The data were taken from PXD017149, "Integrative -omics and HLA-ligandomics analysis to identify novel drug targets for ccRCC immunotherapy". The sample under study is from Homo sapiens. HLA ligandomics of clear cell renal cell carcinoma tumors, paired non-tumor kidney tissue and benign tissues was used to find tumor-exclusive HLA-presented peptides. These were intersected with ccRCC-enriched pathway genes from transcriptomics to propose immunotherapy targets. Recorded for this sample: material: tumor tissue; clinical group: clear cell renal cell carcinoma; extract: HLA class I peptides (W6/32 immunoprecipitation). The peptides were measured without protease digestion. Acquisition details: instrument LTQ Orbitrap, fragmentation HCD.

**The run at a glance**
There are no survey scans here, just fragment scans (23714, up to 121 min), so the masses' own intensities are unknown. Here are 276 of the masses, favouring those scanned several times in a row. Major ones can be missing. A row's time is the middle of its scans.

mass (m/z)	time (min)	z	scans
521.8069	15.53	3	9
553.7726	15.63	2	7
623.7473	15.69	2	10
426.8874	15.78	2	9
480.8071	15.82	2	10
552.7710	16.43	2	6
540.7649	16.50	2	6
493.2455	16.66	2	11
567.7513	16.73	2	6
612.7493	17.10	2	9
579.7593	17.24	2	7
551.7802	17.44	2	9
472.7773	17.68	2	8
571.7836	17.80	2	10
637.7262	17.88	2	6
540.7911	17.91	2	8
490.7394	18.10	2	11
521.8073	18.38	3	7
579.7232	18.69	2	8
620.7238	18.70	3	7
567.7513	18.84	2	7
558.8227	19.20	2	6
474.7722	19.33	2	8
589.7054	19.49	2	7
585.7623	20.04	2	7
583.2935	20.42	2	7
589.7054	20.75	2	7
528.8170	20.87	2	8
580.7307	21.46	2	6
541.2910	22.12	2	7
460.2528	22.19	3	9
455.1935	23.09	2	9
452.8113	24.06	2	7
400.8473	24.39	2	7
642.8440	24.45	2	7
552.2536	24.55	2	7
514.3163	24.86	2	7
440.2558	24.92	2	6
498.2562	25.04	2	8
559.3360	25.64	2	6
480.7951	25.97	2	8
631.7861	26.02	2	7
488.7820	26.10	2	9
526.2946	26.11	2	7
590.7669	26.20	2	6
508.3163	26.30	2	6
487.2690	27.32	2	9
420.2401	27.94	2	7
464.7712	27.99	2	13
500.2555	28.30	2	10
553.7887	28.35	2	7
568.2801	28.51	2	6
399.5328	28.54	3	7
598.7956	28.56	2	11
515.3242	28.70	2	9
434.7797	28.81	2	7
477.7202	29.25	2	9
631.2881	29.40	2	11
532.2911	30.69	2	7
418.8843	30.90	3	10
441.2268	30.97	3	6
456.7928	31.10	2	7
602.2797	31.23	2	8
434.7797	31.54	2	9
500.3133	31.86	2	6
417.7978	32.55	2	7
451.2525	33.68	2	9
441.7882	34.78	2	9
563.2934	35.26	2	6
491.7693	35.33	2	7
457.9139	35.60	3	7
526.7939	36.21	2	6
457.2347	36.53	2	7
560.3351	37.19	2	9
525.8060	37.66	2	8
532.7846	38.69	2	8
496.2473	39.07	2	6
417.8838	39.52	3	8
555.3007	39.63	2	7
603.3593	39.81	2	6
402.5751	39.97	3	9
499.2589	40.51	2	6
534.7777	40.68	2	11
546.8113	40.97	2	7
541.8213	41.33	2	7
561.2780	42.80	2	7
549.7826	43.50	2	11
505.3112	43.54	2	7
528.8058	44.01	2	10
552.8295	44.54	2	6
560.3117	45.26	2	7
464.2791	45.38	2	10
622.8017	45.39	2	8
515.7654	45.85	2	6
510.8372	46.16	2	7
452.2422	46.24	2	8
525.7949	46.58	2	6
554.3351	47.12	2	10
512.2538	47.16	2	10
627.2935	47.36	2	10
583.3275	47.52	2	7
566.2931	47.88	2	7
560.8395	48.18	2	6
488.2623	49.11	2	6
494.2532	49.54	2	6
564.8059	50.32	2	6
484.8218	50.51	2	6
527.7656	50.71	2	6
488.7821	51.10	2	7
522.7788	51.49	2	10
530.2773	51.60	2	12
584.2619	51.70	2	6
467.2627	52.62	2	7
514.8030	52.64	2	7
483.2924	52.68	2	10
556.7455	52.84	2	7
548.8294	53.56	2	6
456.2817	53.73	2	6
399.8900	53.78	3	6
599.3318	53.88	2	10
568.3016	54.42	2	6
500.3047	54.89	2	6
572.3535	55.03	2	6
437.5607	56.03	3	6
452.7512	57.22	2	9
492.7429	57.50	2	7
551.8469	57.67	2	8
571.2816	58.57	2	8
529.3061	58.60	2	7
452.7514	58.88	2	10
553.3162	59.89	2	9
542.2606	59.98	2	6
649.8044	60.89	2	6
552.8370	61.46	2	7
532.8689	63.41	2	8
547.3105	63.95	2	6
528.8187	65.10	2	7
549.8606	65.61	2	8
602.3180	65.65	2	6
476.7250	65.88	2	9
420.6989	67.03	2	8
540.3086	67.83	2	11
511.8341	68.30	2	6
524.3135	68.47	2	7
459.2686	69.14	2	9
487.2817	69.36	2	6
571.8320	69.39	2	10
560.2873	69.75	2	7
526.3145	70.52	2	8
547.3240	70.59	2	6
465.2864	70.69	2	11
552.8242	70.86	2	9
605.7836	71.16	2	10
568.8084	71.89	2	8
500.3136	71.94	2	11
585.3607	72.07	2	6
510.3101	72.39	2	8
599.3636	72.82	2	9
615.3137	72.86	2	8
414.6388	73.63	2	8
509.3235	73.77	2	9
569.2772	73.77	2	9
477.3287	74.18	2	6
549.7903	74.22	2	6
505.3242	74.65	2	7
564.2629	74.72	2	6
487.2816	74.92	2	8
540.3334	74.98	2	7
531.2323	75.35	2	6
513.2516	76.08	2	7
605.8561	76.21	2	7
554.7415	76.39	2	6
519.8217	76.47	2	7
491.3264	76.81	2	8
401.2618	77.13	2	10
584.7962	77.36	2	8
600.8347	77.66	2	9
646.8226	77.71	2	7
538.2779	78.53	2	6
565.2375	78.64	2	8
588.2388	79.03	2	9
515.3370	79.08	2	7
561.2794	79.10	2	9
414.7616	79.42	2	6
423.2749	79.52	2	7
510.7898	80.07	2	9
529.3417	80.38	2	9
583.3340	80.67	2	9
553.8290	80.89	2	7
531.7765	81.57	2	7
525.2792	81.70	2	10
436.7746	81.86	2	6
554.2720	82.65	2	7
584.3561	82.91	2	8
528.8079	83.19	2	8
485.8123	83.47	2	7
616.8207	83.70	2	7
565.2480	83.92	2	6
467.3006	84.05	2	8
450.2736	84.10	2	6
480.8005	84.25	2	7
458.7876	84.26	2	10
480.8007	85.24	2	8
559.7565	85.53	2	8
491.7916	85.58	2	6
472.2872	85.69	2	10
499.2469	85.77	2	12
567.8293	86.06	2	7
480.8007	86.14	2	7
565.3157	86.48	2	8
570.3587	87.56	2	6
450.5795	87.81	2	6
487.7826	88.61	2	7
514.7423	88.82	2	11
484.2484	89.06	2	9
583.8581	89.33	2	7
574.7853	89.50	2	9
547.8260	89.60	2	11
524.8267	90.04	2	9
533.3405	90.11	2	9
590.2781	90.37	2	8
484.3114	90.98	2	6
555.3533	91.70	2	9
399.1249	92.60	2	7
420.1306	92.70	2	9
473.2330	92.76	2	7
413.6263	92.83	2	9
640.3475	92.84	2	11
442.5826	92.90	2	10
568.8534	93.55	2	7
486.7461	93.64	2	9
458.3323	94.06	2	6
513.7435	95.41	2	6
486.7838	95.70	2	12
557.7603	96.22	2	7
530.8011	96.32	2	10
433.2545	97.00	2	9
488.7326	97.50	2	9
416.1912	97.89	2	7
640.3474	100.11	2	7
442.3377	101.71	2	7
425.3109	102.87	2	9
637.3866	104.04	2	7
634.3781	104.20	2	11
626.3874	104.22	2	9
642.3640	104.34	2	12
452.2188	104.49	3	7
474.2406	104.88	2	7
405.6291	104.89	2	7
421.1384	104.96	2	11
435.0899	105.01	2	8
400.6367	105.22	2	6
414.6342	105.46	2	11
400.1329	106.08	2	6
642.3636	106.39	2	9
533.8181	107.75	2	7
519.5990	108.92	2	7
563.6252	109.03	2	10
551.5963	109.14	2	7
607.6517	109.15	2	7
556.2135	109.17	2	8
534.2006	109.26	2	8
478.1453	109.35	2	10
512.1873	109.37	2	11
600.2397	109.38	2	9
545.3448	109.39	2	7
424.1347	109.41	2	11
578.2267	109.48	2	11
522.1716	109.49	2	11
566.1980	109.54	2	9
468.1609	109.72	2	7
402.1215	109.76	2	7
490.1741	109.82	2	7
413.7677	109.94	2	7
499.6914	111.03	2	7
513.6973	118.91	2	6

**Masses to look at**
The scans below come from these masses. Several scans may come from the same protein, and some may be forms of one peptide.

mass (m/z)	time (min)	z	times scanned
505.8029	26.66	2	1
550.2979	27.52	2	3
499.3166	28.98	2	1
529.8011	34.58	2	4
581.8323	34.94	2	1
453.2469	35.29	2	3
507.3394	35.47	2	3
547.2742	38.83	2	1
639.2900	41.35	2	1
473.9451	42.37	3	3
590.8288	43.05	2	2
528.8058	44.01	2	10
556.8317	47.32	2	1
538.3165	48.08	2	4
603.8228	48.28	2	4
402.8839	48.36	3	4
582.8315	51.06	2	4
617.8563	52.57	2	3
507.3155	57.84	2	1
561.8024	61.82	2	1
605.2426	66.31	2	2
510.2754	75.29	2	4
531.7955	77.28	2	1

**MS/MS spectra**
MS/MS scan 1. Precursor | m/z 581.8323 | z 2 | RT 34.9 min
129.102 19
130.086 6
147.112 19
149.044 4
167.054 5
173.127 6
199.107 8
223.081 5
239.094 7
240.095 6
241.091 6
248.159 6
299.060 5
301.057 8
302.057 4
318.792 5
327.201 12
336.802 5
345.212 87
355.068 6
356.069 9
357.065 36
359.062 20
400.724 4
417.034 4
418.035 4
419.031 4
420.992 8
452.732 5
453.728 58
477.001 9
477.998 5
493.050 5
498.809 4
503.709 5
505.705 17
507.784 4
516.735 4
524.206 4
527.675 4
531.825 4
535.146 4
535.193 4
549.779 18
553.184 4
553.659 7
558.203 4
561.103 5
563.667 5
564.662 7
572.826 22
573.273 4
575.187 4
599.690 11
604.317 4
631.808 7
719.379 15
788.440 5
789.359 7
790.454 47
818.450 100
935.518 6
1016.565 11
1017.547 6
Best match: ARFGISSVPTK
Probability correct: 99%
Fragment assignments: 129.102 y1-18, 130.086 y1-17, 147.112 y1, 248.159 y2, 327.201 y3-18, 345.212 y3, 400.724 b8-18^2, 572.826 precursor-18^2, 719.379 b7, 788.440 y8, 790.454 a8, 818.450 b8, 935.518 y9

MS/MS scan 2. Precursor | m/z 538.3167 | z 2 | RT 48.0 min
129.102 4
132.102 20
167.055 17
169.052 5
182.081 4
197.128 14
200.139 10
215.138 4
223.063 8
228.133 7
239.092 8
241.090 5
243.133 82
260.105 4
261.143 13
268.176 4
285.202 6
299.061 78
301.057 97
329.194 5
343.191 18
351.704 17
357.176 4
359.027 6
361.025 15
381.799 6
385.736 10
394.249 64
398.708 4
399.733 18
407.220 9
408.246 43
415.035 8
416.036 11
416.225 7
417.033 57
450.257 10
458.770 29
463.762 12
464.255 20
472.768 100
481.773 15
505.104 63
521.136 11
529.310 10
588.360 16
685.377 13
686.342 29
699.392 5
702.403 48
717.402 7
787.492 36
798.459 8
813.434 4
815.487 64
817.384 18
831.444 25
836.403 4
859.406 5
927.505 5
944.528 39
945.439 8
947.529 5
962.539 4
Best match: KRFGVNIEI
Probability correct: 99%
Fragment assignments: 132.102 y1, 200.139 int NI-28, 228.133 int NI, 243.133 y2-18, 261.143 y2, 268.176 b2-17, 285.202 b2, 343.191 b6-17^2, 351.704 b6^2, 357.176 int NIE, 399.733 b7-17^2, 408.246 b7^2, 463.762 b8-18^2, 464.255 b8-17^2, 472.768 b8^2, 529.310 precursor-18^2, 588.360 b5, 685.377 b6-17, 702.403 b6, 787.492 a7, 798.459 b7-17, 815.487 b7, 927.505 b8-17, 944.528 b8, 947.529 y8
Likely interfering peptide: ARTDLEMQI, 2+, precursor 538.77. Ions: 329.194 b3, 686.342 b6, 817.384 b7, 945.439 b8

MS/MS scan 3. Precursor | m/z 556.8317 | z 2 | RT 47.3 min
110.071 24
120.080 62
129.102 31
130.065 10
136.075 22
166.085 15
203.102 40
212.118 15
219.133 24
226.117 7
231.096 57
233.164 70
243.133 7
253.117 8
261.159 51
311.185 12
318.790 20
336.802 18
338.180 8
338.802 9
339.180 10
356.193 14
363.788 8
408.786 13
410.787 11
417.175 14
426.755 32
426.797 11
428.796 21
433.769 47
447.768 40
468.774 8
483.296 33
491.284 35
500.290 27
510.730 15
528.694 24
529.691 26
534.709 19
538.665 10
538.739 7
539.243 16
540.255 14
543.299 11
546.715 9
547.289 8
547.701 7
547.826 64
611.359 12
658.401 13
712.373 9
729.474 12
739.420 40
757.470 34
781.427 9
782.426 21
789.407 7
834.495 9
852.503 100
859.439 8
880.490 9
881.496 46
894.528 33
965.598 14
Best match: FLLQRVHSL
Probability correct: 99%
Fragment assignments: 110.071 Imm-H, 120.080 Imm-F, 219.133 y2, 233.164 a2, 261.159 b2, 338.180 y3-18, 356.193 y3, 426.755 y7^2, 447.768 b7^2, 483.296 y8^2, 491.284 b8^2, 547.826 precursor-18^2, 611.359 y5, 658.401 b5, 729.474 a6, 739.420 y6, 757.470 b6, 834.495 y7-18, 852.503 y7, 894.528 b7

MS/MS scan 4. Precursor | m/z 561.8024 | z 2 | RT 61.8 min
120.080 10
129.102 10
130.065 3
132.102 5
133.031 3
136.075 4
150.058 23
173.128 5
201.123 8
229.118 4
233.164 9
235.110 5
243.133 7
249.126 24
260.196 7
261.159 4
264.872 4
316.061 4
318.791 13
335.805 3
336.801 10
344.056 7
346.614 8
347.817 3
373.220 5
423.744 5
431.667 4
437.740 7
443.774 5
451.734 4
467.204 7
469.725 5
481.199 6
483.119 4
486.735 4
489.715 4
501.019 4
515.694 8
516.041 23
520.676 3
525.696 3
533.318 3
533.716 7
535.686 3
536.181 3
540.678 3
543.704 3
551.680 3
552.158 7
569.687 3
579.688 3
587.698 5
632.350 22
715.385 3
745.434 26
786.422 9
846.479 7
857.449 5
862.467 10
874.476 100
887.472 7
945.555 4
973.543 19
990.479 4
Best match: QRTFVLEVM
Probability correct: 95%
Fragment assignments: 120.080 Imm-F, 150.058 y1, 201.123 int EV-28, 229.118 int EV, 243.133 int LE, 249.126 y2, 373.220 b6^2, 437.740 b7^2, 632.350 b5, 745.434 b6, 846.479 a7, 857.449 b7-17, 874.476 b7, 945.555 a8, 973.543 b8

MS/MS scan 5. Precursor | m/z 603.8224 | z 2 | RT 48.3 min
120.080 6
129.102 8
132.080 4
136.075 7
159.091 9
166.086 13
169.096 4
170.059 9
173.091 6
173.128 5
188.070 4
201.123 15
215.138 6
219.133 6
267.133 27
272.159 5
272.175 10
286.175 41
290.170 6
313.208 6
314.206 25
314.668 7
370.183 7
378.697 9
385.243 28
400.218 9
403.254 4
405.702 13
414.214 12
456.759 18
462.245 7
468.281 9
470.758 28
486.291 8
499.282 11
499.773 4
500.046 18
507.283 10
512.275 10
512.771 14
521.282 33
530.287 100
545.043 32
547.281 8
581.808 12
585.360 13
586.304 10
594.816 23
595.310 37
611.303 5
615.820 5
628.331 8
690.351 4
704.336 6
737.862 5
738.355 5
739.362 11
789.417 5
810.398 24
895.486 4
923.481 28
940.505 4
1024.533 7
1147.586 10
Best match: RRWEQALTF
Probability correct: 99%
Fragment assignments: 120.080 Imm-F, 159.091 Imm-W, 166.086 y1, 215.138 int LT, 267.133 y2, 286.175 int ALT, 313.208 b2, 314.668 b4^2, 370.183 b5-17^2, 378.697 b5^2, 405.702 b6-17^2, 414.214 b6^2, 462.245 b7-17^2, 470.758 b7^2, 499.282 b3, 512.275 b8-18^2, 512.771 b8-17^2, 521.282 b8^2, 594.816 precursor-18^2, 595.310 precursor-17^2, 611.303 b4-17, 628.331 b4, 690.351 y6-18, 739.362 b5-17, 810.398 b6-17, 923.481 b7-17, 940.505 b7, 1024.533 b8-17

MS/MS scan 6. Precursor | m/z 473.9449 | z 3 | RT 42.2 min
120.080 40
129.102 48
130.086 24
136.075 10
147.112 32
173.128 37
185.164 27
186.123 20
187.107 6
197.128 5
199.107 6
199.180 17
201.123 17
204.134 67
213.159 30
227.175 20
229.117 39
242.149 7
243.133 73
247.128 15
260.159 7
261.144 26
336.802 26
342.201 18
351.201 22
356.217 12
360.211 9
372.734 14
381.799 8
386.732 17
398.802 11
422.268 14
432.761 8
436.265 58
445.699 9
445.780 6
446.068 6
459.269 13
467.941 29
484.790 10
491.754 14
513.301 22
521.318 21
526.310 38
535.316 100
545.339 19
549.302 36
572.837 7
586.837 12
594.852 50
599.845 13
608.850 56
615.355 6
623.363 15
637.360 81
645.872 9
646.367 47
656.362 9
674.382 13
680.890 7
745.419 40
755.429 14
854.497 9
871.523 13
Best match: RRFVNVVPTFGK
Probability correct: 99%
Fragment assignments: 120.080 Imm-F, 129.102 y1-18, 130.086 y1-17, 147.112 y1, 186.123 y2-18, 187.107 y2-17, 197.128 int VP, 199.107 int PT, 204.134 y2, 351.201 y3, 386.732 b6^2, 436.265 b7^2, 467.941 precursor-18^3, 484.790 b8^2, 526.310 b9-18^2, 535.316 b9^2, 549.302 y5, 599.845 b10-18^2, 608.850 b10^2, 623.363 y11-18^2, 637.360 b11^2, 656.362 b5-17, 755.429 b6-17, 854.497 b7-17, 871.523 b7

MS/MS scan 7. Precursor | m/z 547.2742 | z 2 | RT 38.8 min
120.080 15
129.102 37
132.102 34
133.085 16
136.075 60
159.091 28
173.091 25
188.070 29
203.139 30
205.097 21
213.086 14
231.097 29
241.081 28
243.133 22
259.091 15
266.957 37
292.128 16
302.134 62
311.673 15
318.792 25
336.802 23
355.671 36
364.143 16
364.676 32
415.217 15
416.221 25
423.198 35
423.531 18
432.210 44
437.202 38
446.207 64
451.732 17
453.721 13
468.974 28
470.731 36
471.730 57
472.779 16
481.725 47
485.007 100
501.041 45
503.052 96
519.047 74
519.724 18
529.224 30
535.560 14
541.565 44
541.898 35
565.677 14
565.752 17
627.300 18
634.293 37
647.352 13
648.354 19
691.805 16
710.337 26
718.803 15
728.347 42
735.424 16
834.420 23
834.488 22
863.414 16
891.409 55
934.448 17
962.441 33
Best match: GRHEFTYAL
Probability correct: 98%
Fragment assignments: 120.080 Imm-F, 132.102 y1, 136.075 Imm-Y, 203.139 y2, 355.671 b6-18^2, 364.676 b6^2, 437.202 b7-18^2, 446.207 b7^2, 481.725 b8^2, 627.300 b5, 710.337 b6-18, 728.347 b6, 863.414 a7, 891.409 b7, 934.448 a8, 962.441 b8

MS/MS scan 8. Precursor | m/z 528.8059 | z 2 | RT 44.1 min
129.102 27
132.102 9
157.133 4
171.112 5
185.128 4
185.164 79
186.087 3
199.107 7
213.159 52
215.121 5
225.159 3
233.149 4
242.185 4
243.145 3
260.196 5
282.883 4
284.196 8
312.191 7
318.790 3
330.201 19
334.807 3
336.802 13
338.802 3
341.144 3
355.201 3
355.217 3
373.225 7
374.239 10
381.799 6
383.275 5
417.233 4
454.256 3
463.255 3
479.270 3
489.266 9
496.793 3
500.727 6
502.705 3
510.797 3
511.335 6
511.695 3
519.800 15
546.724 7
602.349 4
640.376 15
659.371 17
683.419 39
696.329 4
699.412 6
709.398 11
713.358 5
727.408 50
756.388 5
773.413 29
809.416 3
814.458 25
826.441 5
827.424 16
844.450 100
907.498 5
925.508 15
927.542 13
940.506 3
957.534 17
Best match: VLANGLDNKL
Probability correct: 99%
Fragment assignments: 132.102 y1, 157.133 int LA-28, 171.112 int GL, 185.128 int LA, 185.164 a2, 186.087 int AN, 213.159 b2, 242.185 y2-18, 243.145 int NK, 260.196 y2, 284.196 b3, 374.239 y3, 454.256 b9-18^2, 463.255 b9^2, 479.270 y9^2, 489.266 y4, 519.800 precursor-18^2, 602.349 y5, 659.371 y6, 756.388 y7-17, 773.413 y7, 826.441 y8-18, 827.424 y8-17, 844.450 y8, 907.498 b9-18, 925.508 b9, 940.506 y9-17, 957.534 y9
Likely interfering peptide: RLIQESPTL, 2+, precursor 528.81. Ions: 233.149 y2, 330.201 y3, 383.275 b3, 417.233 y4, 511.335 b4, 640.376 b5, 727.408 b6

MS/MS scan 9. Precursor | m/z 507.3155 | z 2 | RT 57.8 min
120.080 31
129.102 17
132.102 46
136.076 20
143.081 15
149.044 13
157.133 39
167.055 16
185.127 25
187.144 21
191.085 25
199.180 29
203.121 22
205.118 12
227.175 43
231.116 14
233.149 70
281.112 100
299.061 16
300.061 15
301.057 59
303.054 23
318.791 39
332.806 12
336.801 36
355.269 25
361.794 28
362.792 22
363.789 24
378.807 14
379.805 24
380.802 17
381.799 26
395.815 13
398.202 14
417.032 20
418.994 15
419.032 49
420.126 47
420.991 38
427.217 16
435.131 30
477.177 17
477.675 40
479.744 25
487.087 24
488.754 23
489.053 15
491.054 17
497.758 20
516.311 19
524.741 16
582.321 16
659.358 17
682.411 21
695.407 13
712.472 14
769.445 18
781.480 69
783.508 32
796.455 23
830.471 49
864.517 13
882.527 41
Best match: KLLPETVTI
Probability correct: 99%
Fragment assignments: 132.102 y1, 233.149 y2, 355.269 b3, 659.358 y6, 682.411 b6, 781.480 b7, 864.517 b8-18, 882.527 b8

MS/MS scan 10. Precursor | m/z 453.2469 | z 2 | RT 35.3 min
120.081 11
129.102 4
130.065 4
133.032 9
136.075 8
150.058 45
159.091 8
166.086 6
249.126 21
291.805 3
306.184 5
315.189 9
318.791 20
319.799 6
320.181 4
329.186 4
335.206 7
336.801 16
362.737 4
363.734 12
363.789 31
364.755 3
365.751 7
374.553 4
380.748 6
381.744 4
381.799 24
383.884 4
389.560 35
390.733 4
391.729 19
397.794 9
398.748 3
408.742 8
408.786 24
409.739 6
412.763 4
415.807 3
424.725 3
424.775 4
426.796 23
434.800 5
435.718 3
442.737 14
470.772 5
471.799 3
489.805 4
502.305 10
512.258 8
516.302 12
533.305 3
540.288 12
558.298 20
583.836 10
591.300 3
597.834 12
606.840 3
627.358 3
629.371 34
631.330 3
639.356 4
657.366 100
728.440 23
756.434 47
Best match: GRTGVSVVM
Probability correct: 85%
Fragment assignments: 150.058 y1, 249.126 y2, 320.181 b7-18^2, 329.186 b7^2, 540.288 b6-18, 558.298 b6, 629.371 a7, 639.356 b7-18, 657.366 b7, 728.440 a8, 756.434 b8

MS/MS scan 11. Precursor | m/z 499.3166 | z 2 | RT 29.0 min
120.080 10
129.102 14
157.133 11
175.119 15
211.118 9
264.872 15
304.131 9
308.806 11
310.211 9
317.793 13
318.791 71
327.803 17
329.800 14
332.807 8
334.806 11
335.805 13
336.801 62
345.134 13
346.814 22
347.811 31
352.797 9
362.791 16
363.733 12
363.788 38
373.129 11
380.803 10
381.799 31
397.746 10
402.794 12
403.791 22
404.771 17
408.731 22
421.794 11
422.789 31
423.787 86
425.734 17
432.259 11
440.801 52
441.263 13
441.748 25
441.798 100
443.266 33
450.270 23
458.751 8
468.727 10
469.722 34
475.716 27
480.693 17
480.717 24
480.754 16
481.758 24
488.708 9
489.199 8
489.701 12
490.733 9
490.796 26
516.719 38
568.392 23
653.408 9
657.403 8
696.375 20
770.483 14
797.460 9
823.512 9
Best match: ARIAQLVAR
Probability correct: 90%
Fragment assignments: 175.119 y1, 211.118 b2-17, 653.408 b6, 657.403 y6, 770.483 y7, 823.512 b8

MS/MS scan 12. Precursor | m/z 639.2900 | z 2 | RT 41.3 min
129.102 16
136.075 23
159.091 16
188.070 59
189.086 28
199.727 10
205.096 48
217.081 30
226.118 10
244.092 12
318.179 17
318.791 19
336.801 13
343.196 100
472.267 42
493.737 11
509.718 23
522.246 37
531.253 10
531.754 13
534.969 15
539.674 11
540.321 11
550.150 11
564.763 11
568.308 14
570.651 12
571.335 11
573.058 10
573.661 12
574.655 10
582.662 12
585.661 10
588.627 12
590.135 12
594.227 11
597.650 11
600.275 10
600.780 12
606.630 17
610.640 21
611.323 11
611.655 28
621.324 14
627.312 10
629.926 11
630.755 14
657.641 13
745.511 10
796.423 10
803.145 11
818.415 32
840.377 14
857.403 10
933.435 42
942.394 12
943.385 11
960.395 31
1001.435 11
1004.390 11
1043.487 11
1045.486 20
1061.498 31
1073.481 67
Best match: SEQDGERGTLW
Probability correct: 90%
Fragment assignments: 159.091 Imm-W, 189.086 a2, 205.096 y1, 217.081 b2, 318.179 y2, 522.246 y9-18^2, 531.253 y9^2, 818.415 y7, 933.435 y8, 942.394 b9-18, 960.395 b9, 1043.487 y9-18, 1045.486 a10, 1061.498 y9, 1073.481 b10

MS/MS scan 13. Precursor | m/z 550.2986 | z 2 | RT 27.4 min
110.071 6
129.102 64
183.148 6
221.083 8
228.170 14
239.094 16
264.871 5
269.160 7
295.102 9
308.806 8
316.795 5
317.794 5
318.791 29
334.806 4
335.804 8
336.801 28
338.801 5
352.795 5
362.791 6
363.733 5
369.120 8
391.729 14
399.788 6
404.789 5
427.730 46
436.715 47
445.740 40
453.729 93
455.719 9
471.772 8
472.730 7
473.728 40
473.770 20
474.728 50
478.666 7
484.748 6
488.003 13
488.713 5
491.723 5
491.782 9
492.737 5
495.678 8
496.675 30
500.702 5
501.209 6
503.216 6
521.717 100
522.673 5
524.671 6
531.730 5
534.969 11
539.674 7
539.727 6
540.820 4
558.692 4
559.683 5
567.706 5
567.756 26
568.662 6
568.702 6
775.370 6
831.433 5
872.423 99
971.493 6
Best match: KVPNQYTHL
Probability correct: 99%
Fragment assignments: 110.071 Imm-H, 228.170 b2, 269.160 y2, 436.715 y7^2, 484.748 b8^2, 775.370 y6, 831.433 b7, 872.423 y7, 971.493 y8

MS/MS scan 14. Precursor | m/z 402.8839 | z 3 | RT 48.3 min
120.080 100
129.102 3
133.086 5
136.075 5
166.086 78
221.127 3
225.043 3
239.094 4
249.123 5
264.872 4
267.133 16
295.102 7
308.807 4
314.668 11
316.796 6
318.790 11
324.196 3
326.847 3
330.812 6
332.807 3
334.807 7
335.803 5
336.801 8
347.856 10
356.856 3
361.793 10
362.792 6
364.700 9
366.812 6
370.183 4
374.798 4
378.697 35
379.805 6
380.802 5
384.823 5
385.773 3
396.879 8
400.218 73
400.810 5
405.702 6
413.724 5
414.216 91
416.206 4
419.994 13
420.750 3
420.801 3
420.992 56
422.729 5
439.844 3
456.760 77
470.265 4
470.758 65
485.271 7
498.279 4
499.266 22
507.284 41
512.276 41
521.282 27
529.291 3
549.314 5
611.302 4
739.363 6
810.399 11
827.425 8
The same neutral mass as scan 5, at another charge and at about the same time. Shared peaks include that scan's b4^2, b5^2, b6^2, b7^2, b8^2, y1 and y2.
Best match: RRWEQALTF
Probability correct: 99%
Fragment assignments: 120.080 Imm-F, 166.086 y1, 249.123 y2-18, 267.133 y2, 314.668 b4^2, 370.183 b5-17^2, 378.697 b5^2, 396.879 precursor-18^3, 405.702 b6-17^2, 414.216 b6^2, 470.758 b7^2, 512.276 b8-18^2, 521.282 b8^2, 611.302 b4-17, 739.363 b5-17, 810.399 b6-17, 827.425 b6

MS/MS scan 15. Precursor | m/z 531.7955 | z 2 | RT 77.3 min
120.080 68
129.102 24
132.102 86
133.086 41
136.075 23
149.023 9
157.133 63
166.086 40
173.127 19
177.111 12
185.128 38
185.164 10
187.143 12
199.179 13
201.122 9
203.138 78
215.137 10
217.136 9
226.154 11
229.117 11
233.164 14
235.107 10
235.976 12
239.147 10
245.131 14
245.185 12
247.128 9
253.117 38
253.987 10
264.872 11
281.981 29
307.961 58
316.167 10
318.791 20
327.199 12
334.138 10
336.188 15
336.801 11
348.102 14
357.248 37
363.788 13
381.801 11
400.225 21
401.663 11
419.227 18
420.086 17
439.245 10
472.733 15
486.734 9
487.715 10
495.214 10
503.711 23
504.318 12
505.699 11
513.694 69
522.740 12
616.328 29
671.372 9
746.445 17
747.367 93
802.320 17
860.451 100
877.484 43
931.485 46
Best match: KMVAWMIAL
Probability correct: 95%
Fragment assignments: 132.102 y1, 203.138 y2, 616.328 b5, 747.367 b6, 860.451 b7, 931.485 b8
Likely interfering peptide: ALMELFPKL, 2+, precursor 531.31. Ions: 185.128 b2, 316.167 b3, 357.248 y3, 504.318 y4, 746.445 y6, 877.484 y7

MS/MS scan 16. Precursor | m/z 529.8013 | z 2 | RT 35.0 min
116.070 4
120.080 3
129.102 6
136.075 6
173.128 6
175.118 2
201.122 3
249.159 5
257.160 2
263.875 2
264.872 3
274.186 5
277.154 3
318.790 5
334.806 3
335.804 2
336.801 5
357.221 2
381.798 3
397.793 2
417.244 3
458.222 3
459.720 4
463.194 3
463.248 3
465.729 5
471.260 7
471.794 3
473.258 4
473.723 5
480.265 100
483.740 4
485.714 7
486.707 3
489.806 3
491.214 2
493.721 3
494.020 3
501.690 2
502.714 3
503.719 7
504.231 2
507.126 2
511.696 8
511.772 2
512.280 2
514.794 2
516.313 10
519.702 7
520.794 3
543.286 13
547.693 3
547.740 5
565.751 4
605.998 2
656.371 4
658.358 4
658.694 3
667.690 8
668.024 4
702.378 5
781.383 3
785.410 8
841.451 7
Best match: SLRADIERV
Probability correct: 99%
Fragment assignments: 173.128 a2, 201.122 b2, 257.160 y2-17, 274.186 y2, 357.221 b3, 471.260 b8^2, 516.313 y4, 520.794 precursor-18^2, 543.286 b5, 656.371 b6, 702.378 y6, 785.410 b7, 841.451 y7-17

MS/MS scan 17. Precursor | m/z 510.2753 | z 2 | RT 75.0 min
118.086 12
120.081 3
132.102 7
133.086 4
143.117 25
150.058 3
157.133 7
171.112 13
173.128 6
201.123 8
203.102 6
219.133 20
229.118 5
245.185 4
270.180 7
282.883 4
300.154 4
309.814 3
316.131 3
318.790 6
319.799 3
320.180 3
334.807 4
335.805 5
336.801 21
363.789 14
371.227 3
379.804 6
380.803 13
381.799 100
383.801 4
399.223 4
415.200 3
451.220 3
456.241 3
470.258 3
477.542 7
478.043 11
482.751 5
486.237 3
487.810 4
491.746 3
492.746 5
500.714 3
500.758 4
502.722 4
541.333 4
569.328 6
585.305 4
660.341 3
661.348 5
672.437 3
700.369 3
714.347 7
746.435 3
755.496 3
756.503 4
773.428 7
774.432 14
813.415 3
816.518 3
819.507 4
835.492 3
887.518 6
Best match: GIVEGLMTTV
Probability correct: 99%
Fragment assignments: 118.086 y1, 143.117 a2, 171.112 b2, 201.123 y2-18, 219.133 y2, 270.180 b3, 300.154 int EGL, 320.180 y3, 371.227 a4, 399.223 b4, 451.220 y4, 456.241 b5, 541.333 a6, 569.328 b6, 700.369 b7

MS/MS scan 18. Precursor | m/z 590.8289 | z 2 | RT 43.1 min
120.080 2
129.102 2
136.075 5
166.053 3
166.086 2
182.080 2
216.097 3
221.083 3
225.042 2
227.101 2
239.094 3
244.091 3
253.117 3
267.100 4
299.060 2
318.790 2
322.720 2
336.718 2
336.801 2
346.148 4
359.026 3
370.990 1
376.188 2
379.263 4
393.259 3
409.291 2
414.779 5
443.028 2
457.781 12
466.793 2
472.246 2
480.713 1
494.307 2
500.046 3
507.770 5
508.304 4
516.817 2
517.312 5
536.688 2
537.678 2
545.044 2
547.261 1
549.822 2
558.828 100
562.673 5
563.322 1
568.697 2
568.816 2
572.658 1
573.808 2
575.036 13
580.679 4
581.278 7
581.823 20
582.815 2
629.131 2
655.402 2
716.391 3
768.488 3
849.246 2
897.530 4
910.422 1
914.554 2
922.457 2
Best match: RRVFIIETM(+15.99)
Probability correct: 95%
Fragment assignments: 120.080 Imm-F, 166.053 y1, 267.100 y2, 336.718 b5^2, 393.259 b6^2, 457.781 b7^2, 508.304 b8^2, 558.828 precursor-64^2, 581.823 precursor-18^2, 655.402 b5-17, 768.488 b6-17, 897.530 b7-17, 914.554 b7

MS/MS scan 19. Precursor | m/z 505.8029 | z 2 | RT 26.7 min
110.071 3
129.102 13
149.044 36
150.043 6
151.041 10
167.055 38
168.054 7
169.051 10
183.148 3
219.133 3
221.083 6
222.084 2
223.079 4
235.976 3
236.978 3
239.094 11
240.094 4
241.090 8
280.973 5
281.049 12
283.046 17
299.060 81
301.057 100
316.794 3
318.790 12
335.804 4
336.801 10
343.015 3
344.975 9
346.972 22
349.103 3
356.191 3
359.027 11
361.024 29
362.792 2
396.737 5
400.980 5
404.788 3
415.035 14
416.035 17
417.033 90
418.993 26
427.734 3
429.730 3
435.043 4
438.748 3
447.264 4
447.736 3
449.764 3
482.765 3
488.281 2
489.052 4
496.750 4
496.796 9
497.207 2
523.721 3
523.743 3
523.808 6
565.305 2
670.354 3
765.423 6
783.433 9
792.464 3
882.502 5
Best match: KVLSNIHTV
Probability correct: 90%
Fragment assignments: 110.071 Imm-H, 219.133 y2, 356.191 y3, 396.737 b7^2, 438.748 b8-17^2, 447.264 b8^2, 496.796 precursor-18^2, 565.305 y5-18, 670.354 y6, 765.423 y7-18, 783.433 y7, 792.464 b7, 882.502 y8

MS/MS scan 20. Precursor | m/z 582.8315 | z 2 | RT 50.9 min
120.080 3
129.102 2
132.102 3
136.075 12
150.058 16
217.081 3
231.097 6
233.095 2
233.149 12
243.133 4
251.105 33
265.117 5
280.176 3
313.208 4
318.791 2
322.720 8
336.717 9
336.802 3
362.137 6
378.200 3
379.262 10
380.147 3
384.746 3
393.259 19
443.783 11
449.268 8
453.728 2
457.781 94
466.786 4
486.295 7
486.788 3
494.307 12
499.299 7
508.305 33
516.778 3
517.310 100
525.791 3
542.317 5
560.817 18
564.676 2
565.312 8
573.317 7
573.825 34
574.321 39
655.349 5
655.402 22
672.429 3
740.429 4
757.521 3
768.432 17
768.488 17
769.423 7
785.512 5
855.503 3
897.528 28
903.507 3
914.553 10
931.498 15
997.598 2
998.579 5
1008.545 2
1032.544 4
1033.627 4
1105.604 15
Against scan 18, this peptide measures about 15.99 Da lighter. Recurring here: that scan's b5^2, b6^2, b7, b7^2 and b8^2. Moved by the same mass: scan 18's y1 to 150.058, y2 to 251.105.
Best match: RRVFIIETM
Probability correct: 99%
Fragment assignments: 120.080 Imm-F, 150.058 y1, 231.097 int ET, 233.095 y2-18, 243.133 int IE, 251.105 y2, 280.176 b4^2, 313.208 b2, 336.717 b5^2, 362.137 y3-18, 380.147 y3, 384.746 b6-17^2, 393.259 b6^2, 449.268 b7-17^2, 457.781 b7^2, 499.299 b8-18^2, 508.305 b8^2, 542.317 b4-17, 573.825 precursor-18^2, 574.321 precursor-17^2, 655.402 b5-17, 672.429 b5, 757.521 a6, 768.488 b6-17, 785.512 b6, 897.528 b7-17, 914.553 b7, 997.598 b8-18, 998.579 b8-17, 1008.545 y8

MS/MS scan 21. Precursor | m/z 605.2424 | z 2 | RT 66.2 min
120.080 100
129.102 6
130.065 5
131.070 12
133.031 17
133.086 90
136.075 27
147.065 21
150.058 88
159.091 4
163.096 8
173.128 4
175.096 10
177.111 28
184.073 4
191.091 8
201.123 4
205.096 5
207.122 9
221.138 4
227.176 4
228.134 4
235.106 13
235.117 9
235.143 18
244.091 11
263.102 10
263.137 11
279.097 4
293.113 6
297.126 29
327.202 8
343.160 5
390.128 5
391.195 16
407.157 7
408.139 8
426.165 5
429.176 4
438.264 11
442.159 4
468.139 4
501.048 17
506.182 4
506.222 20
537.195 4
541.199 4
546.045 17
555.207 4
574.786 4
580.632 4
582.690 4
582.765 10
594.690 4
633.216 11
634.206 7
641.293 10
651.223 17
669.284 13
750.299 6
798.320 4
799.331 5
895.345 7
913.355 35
Best match: YVQDYEDFM
Probability correct: 99%
Fragment assignments: 120.080 Imm-F, 136.075 Imm-Y, 150.058 y1, 228.134 int VQ, 235.106 int DF-28, 235.143 a2, 244.091 int QD, 263.102 int DF, 263.137 b2, 279.097 int DY, 293.113 int YE, 297.126 y2, 343.160 int VQD, 390.128 int DYE-18, 391.195 b3, 407.157 int QDY, 408.139 int DYE, 506.222 b4, 541.199 y4, 555.207 int YEDF, 641.293 a5, 669.284 b5, 798.320 b6, 895.345 b7-18, 913.355 b7

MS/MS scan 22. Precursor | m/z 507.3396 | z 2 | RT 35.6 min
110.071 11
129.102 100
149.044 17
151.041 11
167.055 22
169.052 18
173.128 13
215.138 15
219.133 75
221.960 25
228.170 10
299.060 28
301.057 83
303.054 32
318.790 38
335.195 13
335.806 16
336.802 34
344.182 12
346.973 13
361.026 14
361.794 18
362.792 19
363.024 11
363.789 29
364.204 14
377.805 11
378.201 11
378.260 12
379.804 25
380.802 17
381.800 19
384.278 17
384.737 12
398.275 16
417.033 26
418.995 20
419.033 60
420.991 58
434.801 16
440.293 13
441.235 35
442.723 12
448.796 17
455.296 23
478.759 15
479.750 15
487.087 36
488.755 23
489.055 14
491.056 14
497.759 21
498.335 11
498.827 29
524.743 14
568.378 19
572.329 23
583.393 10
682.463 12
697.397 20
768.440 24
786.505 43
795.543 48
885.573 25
Best match: KVLNKVITV
Probability correct: 99%
Fragment assignments: 219.133 y2, 228.170 b2, 398.275 b7^2, 448.796 b8^2, 455.296 b4, 498.335 precursor-18^2, 498.827 precursor-17^2, 583.393 b5, 682.463 b6, 786.505 y7, 795.543 b7, 885.573 y8

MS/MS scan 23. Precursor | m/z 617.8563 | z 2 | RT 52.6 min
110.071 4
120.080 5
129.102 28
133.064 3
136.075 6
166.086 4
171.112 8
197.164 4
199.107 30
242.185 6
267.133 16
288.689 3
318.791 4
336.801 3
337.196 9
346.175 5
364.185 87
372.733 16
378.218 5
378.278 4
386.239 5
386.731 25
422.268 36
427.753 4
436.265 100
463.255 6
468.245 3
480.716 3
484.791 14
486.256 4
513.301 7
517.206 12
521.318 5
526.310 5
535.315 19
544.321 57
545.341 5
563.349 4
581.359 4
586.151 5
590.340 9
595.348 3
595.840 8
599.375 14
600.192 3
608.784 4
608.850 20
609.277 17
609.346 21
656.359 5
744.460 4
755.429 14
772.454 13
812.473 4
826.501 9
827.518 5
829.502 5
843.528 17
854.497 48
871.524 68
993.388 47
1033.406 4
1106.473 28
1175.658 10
Compared with scan 6, this peptide measures about 185.11 Da lighter. The peaks in common include that scan's b6^2, b7, b7^2, b8^2 and b9^2. Shifted by that mass: scan 6's y3 to 166.086 (y1 here), y5 to 364.185 (y3 here).
Best match: RRFVNVVPTF
Probability correct: 99%
Fragment assignments: 120.080 Imm-F, 166.086 y1, 171.112 int PT-28, 199.107 int PT, 267.133 y2, 337.196 b5^2, 346.175 y3-18, 364.185 y3, 378.218 b6-17^2, 386.731 b6^2, 427.753 b7-17^2, 436.265 b7^2, 463.255 y4, 484.791 b8^2, 526.310 b9-18^2, 535.315 b9^2, 608.850 precursor-18^2, 609.346 precursor-17^2, 656.359 b5-17, 744.460 a6, 755.429 b6-17, 772.454 b6, 843.528 a7, 854.497 b7-17, 871.524 b7

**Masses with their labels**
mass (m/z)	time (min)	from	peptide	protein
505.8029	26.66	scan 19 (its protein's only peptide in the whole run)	KVLSNIHTV	NPHP1 (rests on one peptide)
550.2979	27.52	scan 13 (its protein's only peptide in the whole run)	KVPNQYTHL	RAB3GAP1 (rests on one peptide)
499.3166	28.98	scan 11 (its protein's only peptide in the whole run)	ARIAQLVAR	TDRD7 (rests on one peptide)
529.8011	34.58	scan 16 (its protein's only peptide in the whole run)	SLRADIERV	PLVAP (rests on one peptide)
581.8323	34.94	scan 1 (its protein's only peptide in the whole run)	ARFGISSVPTK	SARNP (rests on one peptide)
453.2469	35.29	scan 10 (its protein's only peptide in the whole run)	GRTGVSVVM	MGAT4B (rests on one peptide)
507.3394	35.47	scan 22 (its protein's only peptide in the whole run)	KVLNKVITV	WASHC4 (rests on one peptide)
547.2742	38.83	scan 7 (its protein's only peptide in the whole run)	GRHEFTYAL	MAN2C1 (rests on one peptide)
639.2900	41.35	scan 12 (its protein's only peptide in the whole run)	SEQDGERGTLW	THUMPD3 (rests on one peptide)
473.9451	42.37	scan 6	RRFVNVVPTFGK	FAU
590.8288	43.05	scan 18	RRVFIIETM(+15.99)	PFKM (or a close relative)
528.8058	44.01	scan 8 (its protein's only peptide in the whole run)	VLANGLDNKL	RPS18 (rests on one peptide)
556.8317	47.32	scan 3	FLLQRVHSL	SCAMP2
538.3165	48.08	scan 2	KRFGVNIEI	DTX3L
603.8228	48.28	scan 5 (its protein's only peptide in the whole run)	RRWEQALTF	MIGA1 (rests on one peptide)
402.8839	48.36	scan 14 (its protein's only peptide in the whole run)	RRWEQALTF	MIGA1 (rests on one peptide)
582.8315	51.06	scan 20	RRVFIIETM	PFKM (or a close relative)
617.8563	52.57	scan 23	RRFVNVVPTF	FAU
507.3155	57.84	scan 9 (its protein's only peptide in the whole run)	KLLPETVTI	C17orf75 (rests on one peptide)
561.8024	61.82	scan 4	QRTFVLEVM	PFKM (or a close relative)
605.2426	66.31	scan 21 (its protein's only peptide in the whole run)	YVQDYEDFM	EIF3J (rests on one peptide)
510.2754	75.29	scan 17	GIVEGLMTTV	GAPDH (or a close relative)
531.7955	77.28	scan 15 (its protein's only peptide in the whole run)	KMVAWMIAL	CYBB (rests on one peptide)

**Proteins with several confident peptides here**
- Scans 4, 18 and 20: 2 peptides of ATP-dependent 6-phosphofructokinase, muscle type (PFKM, P08237). These scans cover residues 200-208 and 565-573 of its 780 residues. Each could also come from a close relative.
- Scans 6 and 23: 2 peptides of Ubiquitin-like FUBI-ribosomal protein eS30 fusion protein (FAU, P62861). These scans cover residues 114-125 of its 133 residues.